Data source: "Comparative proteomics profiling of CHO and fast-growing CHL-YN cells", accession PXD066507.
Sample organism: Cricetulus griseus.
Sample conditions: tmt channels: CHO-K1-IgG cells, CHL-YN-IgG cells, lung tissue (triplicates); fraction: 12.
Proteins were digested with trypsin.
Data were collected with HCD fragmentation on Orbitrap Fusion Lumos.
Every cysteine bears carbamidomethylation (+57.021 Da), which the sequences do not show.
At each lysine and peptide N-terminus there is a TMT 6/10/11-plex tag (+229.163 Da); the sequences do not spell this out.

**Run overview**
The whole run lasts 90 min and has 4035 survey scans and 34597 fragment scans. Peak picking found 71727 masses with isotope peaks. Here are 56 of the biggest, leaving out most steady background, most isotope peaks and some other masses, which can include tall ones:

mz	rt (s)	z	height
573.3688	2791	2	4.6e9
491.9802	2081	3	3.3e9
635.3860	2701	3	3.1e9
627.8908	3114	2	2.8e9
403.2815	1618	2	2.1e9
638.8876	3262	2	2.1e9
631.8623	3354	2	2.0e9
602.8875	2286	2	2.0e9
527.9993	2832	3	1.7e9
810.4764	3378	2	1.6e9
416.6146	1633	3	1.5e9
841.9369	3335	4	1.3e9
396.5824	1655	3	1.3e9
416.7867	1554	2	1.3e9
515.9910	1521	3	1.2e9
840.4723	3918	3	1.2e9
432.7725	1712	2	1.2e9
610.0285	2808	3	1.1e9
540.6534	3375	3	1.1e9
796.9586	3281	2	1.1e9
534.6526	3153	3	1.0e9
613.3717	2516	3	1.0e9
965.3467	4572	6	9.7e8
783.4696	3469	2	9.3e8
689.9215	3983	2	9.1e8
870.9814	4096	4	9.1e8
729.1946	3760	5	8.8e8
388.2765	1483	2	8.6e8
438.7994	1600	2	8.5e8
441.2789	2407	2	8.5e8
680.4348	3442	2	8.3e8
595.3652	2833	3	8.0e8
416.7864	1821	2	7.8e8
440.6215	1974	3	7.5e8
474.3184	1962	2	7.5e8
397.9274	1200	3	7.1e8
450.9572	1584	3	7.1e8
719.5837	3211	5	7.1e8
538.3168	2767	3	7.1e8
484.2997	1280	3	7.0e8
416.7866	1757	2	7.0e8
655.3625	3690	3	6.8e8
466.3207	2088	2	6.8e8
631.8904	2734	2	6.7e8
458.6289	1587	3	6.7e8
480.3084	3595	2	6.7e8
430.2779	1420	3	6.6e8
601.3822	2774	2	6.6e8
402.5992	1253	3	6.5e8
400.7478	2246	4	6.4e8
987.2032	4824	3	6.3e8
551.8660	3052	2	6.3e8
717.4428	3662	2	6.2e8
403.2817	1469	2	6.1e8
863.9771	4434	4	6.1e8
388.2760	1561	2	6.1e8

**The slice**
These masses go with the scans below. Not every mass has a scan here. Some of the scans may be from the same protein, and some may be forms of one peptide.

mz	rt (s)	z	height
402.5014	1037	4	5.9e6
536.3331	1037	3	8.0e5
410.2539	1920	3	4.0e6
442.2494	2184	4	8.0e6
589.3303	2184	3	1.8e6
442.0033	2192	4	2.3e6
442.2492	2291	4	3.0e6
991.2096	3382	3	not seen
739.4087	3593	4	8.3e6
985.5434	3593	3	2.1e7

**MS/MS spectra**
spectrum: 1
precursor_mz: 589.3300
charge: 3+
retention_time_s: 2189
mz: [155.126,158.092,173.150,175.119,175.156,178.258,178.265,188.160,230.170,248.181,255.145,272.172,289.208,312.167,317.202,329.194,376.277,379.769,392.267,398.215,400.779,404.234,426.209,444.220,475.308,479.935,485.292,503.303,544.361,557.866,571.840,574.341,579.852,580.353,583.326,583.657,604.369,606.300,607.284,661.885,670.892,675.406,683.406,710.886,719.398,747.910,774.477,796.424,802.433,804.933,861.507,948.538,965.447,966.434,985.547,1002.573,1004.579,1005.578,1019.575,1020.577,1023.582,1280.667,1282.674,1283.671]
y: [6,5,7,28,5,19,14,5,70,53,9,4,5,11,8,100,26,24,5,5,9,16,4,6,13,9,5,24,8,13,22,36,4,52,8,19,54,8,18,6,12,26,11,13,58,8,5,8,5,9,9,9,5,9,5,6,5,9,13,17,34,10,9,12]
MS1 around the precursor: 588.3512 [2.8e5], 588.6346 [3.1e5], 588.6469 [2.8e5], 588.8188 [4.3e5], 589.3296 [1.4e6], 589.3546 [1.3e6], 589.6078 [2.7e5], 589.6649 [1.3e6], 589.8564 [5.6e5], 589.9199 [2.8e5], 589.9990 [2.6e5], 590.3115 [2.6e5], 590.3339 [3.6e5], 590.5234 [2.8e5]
Peaks accounted for:
- y1 +R, 175.119
- y2 +P, 272.172
- y3 +G, 329.194
- y4 +N[+0.9840], 444.220
- y5 +Y, 607.284
- y8 +PFD, 966.434
- b3^2+ +KGR, 400.779
- b6^2+ +PFD, 580.353
- b7^2+ +Y, 661.885
- b8^2+ +N[+0.9840], 719.398
- b9^2+ +G, 747.910
- y1-NH3, 158.092
- y2-NH3, 255.145
- y3-NH3, 312.167
- y4-H2O, 426.209
- b3-NH3^2+, 392.267
- b6-NH3^2+, 571.840
- b8-NH3^2+, 710.886
- p-H2O^3+, 583.326
- p-NH3^3+, 583.657
- cleaved tag, 230.170
Top hit: KGRPFDYN[+0.9840]GPR
Assignment confidence: 99%
Protein: Protein disulfide-isomerase (H671_8g19557, A0A061HWS2)

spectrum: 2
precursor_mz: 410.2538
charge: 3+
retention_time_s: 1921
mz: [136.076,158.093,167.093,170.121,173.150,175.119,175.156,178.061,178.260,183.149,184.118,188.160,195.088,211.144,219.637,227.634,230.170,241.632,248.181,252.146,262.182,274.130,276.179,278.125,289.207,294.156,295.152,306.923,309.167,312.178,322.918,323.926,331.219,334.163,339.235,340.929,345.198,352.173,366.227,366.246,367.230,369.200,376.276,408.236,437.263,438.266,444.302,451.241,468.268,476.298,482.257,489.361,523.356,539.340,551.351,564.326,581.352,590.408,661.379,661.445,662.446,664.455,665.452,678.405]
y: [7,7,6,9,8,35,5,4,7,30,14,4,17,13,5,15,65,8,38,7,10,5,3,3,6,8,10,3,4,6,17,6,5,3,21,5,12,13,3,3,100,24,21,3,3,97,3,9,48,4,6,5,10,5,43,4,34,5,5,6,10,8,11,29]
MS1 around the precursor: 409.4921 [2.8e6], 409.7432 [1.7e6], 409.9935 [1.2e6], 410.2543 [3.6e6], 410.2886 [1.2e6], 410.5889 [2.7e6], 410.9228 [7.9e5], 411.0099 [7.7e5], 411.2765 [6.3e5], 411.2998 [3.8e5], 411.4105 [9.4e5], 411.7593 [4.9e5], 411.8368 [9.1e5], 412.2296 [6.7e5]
Peaks accounted for:
- y1 +R, 175.119
- y2 +H, 312.178
- y3 +G, 369.200
- y4 +V, 468.268
- y5 +L, 581.352
- y6 +P, 678.405
- b1 +H, 367.230
- b1^2+, 184.118
- b2 +A, 438.266
- b2^2+, 219.637
- b3 +L, 551.351
- b3^2+, 276.179
- y1-NH3, 158.093
- y2-NH3, 295.152
- y3-NH3, 352.173
- y4-NH3, 451.241
- y5-NH3, 564.326
- y6-NH3, 661.379
- a1, 339.235
- a3, 523.356
- internal GH-CO, 167.093
- internal LP-CO, 183.149
- internal GH, 195.088
- internal LP, 211.144
- internal VGH, 294.156
- cleaved tag, 230.170
Top hit: HALPLVGHR
Assignment confidence: 99%
Protein: Protein disulfide-isomerase (H671_8g19557, A0A061HWS2)

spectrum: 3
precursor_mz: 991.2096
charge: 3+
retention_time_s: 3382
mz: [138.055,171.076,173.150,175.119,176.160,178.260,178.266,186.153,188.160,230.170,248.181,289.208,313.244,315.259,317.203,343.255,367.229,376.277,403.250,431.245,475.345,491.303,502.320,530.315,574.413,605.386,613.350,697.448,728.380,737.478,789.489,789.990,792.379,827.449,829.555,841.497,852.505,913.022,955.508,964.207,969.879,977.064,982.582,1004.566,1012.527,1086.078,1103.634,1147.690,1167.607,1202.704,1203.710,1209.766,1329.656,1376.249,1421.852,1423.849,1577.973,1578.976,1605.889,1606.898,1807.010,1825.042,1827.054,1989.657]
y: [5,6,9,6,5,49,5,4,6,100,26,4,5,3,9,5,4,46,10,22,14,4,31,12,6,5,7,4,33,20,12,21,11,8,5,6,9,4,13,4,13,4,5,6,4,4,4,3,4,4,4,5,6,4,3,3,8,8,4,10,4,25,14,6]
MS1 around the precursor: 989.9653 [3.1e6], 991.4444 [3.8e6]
Peaks accounted for:
- y1 +K, 376.277
- y2 +V, 475.345
- y3 +V, 574.413
- y4 +Y, 737.478
- y5 +D, 852.505
- y6 +K, 1209.766
- y6^2+, 605.386
- y8^2+ +AI, 697.448
- y10 +PS, 1577.973
- y10^2+, 789.489
- b1 +S, 317.203
- b2 +N, 431.245
- b3 +V, 530.315
- b5 +M[+15.9949]D, 792.379
- b4-CH4SO, 613.350
- b5-CH4SO, 728.380
- b6-CH4SO, 827.449
- b7-CH4SO, 955.508
- b8-CH4SO, 1012.527
- b11-CH4SO, 1329.656
- a1, 289.208
- a2, 403.250
- a3, 502.320
- internal PSAIKD, 841.497
- cleaved tag, 230.170
- y10^2+ isotope, 789.990
- y10 isotope, 1578.976
Top hit: SNVM[+15.9949]DVQGSTEPSAIKDYVVK via the M+1 peak
Assignment confidence: 99%
Protein: Protein disulfide-isomerase (H671_8g19557, A0A061HWS2)

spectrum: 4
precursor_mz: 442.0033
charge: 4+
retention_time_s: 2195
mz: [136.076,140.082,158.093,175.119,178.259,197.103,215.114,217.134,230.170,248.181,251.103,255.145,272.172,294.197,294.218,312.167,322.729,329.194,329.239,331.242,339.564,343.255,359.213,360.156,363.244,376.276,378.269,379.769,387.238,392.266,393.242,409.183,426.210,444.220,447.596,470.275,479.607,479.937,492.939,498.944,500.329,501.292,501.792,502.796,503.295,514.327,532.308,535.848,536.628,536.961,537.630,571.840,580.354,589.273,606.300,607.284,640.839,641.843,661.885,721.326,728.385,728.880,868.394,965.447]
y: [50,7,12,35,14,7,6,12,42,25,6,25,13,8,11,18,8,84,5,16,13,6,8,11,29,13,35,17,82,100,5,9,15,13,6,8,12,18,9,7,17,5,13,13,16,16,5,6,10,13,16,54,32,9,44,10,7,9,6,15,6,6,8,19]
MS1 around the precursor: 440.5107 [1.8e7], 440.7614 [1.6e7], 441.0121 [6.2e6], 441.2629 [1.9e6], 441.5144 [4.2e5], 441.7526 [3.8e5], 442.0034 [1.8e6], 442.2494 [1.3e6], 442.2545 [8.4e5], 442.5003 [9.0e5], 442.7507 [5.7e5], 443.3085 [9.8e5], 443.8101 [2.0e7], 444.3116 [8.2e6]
Compared with scan 1, the neutral mass is about 0.98 Da lighter. Shared peaks include scan 1's b6^2+, b7^2+, y1, y2 and y3. Moved by the same mass: that scan's y5 to 606.300, y8 to 965.447.
Peaks accounted for:
- y1 +R, 175.119
- y2 +P, 272.172
- y3 +G, 329.194
- y5 +YN, 606.300
- y6 +D, 721.326
- y7 +F, 868.394
- y8 +P, 965.447
- b1^2+ +K, 294.218
- b2^2+ +G, 322.729
- b6^2+, 580.354
- b6^3+, 387.238
- b7^2+ +Y, 661.885
- b8^3+ +N, 479.607
- y1-NH3, 158.093
- y2-NH3, 255.145
- y3-NH3, 312.167
- y4-NH3, 426.210
- y5-NH3, 589.273
- b3-NH3^2+, 392.266
- b5-NH3^2+, 514.327
- b6-NH3^2+, 571.840
- internal PFD, 360.156
- Y immonium, 136.076
- cleaved tag, 230.170
- b8^3+ isotope, 479.937
Top hit: KGRPFDYNGPR
Assignment confidence: 99%
Protein: Protein disulfide-isomerase (H671_8g19557, A0A061HWS2)

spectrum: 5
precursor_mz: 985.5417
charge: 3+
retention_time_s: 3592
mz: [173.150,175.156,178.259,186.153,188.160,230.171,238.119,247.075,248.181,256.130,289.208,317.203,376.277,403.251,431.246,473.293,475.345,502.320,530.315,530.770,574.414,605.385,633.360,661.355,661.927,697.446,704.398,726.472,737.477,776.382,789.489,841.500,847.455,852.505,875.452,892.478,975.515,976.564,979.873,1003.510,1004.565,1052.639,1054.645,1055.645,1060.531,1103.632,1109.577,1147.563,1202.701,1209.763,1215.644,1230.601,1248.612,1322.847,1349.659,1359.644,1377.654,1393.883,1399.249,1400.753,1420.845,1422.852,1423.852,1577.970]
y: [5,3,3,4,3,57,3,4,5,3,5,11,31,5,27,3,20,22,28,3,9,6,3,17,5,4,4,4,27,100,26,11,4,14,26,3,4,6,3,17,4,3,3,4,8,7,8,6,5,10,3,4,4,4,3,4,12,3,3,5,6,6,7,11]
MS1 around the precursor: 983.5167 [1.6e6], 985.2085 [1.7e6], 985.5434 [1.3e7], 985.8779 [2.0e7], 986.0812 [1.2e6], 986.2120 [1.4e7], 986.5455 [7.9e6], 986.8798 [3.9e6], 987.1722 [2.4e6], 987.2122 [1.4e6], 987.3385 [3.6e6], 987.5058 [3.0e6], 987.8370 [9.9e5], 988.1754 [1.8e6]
Peaks accounted for:
- y1 +K, 376.277
- y2 +V, 475.345
- y3 +V, 574.414
- y4 +Y, 737.477
- y5 +D, 852.505
- y6 +K, 1209.763
- y6^2+, 605.385
- y7 +I, 1322.847
- y7^2+, 661.927
- y8 +A, 1393.883
- y8^2+, 697.446
- y10 +PS, 1577.970
- y10^2+, 789.489
- y14^2+, 976.564
- b1 +S, 317.203
- b2 +N, 431.246
- b3 +V, 530.315
- b4 +M, 661.355
- b5 +D, 776.382
- b6 +V, 875.452
- b7 +Q, 1003.510
- b8 +G, 1060.531
- b9 +S, 1147.563
- b10 +T, 1248.612
- b11 +E, 1377.654
- b17^2+, 1109.577
- b10-H2O, 1230.601
- b11-H2O, 1359.644
- a1, 289.208
- a2, 403.251
- a3, 502.320
- a4, 633.360
- a6, 847.455
- a7, 975.515
- a11, 1349.659
- p-NH3^3+, 979.873
- internal PSA-H2O, 238.119
- internal MD, 247.075
- internal PSA, 256.130
- internal KD, 473.293
- internal PSAIK, 726.472
- internal PSAIKD, 841.500
- cleaved tag, 230.171
Top hit: SNVMDVQGSTEPSAIKDYVVK
Assignment confidence: 99%
Protein: Protein disulfide-isomerase (H671_8g19557, A0A061HWS2)

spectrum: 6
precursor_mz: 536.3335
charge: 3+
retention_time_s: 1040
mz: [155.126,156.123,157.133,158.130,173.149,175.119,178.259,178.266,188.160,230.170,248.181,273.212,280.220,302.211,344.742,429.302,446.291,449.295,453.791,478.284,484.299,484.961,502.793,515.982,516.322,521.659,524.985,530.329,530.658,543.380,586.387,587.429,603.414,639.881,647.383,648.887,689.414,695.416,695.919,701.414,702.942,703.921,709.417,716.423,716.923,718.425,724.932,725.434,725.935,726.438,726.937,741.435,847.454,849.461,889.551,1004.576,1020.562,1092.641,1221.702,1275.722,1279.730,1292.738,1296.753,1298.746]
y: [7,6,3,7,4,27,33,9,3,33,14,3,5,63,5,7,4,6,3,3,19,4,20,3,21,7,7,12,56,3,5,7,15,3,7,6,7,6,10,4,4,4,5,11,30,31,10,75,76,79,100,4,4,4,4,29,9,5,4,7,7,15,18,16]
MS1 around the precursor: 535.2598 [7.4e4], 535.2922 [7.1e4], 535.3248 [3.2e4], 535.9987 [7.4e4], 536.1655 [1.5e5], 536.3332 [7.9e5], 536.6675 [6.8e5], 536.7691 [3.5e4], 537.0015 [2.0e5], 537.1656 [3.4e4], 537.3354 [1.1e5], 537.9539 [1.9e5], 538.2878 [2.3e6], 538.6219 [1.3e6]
Peaks accounted for:
- y1 +R, 175.119
- y3 +AK, 603.414
- y3^2+, 302.211
- y7, 1020.562
- b1 +K, 587.429
- b2^2+ +T, 344.742
- b4 +SN, 889.551
- b5 +D, 1004.576
- b5^2+, 502.793
- y3-NH3, 586.387
- y4-NH3, 701.414
- p-H2O^3+, 530.329
- p-NH3^3+, 530.658
- cleaved tag, 230.170
Top hit: KTSNDAKR
Assignment confidence: 98%
Protein: Protein disulfide-isomerase (H671_8g19557, A0A061HWS2)

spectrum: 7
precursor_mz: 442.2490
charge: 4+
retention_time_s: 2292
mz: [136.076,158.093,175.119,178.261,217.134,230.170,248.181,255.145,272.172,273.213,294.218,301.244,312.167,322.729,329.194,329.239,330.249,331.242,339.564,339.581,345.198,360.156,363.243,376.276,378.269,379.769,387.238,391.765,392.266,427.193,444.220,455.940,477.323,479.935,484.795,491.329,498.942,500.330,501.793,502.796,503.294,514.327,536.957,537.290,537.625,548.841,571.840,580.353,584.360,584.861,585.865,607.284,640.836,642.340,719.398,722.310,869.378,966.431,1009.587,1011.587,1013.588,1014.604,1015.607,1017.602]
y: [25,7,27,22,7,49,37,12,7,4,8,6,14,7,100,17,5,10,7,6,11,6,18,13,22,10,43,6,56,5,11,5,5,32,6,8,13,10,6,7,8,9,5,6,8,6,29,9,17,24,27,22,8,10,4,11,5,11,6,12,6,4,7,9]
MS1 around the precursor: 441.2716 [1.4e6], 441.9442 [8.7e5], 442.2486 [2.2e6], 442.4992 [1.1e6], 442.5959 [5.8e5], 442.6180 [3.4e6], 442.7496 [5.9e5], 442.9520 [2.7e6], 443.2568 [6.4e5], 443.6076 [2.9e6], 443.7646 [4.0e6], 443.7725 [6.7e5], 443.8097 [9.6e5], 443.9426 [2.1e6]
The same neutral mass as scan 1, at another charge, but 2 min later. The peaks in common include that scan's b6^2+, b8^2+, y1, y2, y3, y4, y5 and y8.
Peaks accounted for:
- y1 +R, 175.119
- y2 +P, 272.172
- y3 +G, 329.194
- y4 +N[+0.9840], 444.220
- y5 +Y, 607.284
- y6 +D, 722.310
- y7 +F, 869.378
- y8 +P, 966.431
- b1^2+ +K, 294.218
- b2^2+ +G, 322.729
- b6^2+, 580.353
- b6^3+, 387.238
- b8^2+ +YN[+0.9840], 719.398
- b8^3+, 479.935
- b9^3+ +G, 498.942
- y1-NH3, 158.093
- y2-NH3, 255.145
- y3-NH3, 312.167
- y4-NH3, 427.193
- b3-NH3^2+, 392.266
- b5-NH3^2+, 514.327
- b6-NH3^2+, 571.840
- internal PFD, 360.156
- Y immonium, 136.076
- cleaved tag, 230.170
Top hit: KGRPFDYN[+0.9840]GPR
Assignment confidence: 99%
Protein: Protein disulfide-isomerase (H671_8g19557, A0A061HWS2)

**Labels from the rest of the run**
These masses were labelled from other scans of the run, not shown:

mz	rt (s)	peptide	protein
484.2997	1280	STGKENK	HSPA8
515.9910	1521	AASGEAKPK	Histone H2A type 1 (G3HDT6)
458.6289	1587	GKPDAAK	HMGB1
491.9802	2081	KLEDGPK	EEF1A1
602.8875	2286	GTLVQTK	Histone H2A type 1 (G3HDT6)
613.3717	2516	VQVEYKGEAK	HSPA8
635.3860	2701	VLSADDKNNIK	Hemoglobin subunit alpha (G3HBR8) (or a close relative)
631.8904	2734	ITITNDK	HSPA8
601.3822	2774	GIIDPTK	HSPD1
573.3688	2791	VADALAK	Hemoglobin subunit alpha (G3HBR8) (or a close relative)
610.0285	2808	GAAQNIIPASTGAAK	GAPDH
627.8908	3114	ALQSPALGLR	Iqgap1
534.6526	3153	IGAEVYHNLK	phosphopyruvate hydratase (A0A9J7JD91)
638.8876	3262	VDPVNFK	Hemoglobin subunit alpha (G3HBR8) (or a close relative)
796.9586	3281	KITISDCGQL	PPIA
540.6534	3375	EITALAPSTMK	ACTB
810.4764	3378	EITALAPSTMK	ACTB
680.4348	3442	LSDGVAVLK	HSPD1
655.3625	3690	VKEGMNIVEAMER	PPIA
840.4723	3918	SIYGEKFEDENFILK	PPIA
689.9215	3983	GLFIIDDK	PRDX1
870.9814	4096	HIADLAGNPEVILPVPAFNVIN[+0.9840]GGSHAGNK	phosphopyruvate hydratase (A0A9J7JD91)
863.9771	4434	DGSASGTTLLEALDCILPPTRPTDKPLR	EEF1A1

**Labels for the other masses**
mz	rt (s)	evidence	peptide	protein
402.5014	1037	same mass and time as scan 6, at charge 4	KTSNDAKR	Protein disulfide-isomerase (A0A061HWS2)
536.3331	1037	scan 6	KTSNDAKR	Protein disulfide-isomerase (A0A061HWS2)
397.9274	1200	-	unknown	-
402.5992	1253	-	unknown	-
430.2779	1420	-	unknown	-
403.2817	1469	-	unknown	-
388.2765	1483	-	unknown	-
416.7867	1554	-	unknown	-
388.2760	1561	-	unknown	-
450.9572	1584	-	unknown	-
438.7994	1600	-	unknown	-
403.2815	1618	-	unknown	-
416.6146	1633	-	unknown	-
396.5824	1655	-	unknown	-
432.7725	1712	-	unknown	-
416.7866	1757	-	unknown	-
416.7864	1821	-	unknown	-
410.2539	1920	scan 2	HALPLVGHR	Protein disulfide-isomerase (A0A061HWS2)
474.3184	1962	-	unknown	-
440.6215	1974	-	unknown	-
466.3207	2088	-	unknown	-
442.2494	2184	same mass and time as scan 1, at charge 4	KGRPFDYN[+0.9840]GPR	Protein disulfide-isomerase (A0A061HWS2)
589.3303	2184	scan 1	KGRPFDYN[+0.9840]GPR	Protein disulfide-isomerase (A0A061HWS2)
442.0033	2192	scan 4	KGRPFDYNGPR	Protein disulfide-isomerase (A0A061HWS2)
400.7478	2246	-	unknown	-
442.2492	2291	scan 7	KGRPFDYN[+0.9840]GPR	Protein disulfide-isomerase (A0A061HWS2)
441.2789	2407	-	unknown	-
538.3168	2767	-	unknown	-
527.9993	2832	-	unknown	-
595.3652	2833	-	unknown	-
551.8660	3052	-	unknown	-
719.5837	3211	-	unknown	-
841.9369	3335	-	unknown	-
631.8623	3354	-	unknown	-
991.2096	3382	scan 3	SNVM[+15.9949]DVQGSTEPSAIKDYVVK via the M+1 peak	Protein disulfide-isomerase (A0A061HWS2)
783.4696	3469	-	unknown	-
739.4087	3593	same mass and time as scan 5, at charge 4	SNVMDVQGSTEPSAIKDYVVK	Protein disulfide-isomerase (A0A061HWS2)
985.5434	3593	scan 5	SNVMDVQGSTEPSAIKDYVVK	Protein disulfide-isomerase (A0A061HWS2)
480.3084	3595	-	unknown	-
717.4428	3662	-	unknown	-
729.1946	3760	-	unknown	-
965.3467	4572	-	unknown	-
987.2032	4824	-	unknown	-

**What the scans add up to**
- Scans 1, 2, 3, 4, 5, 6 and 7: 4 peptides of Protein disulfide-isomerase (H671_8g19557, A0A061HWS2). These scans cover residues 985-995 and 1096-1133 of its 1370 residues.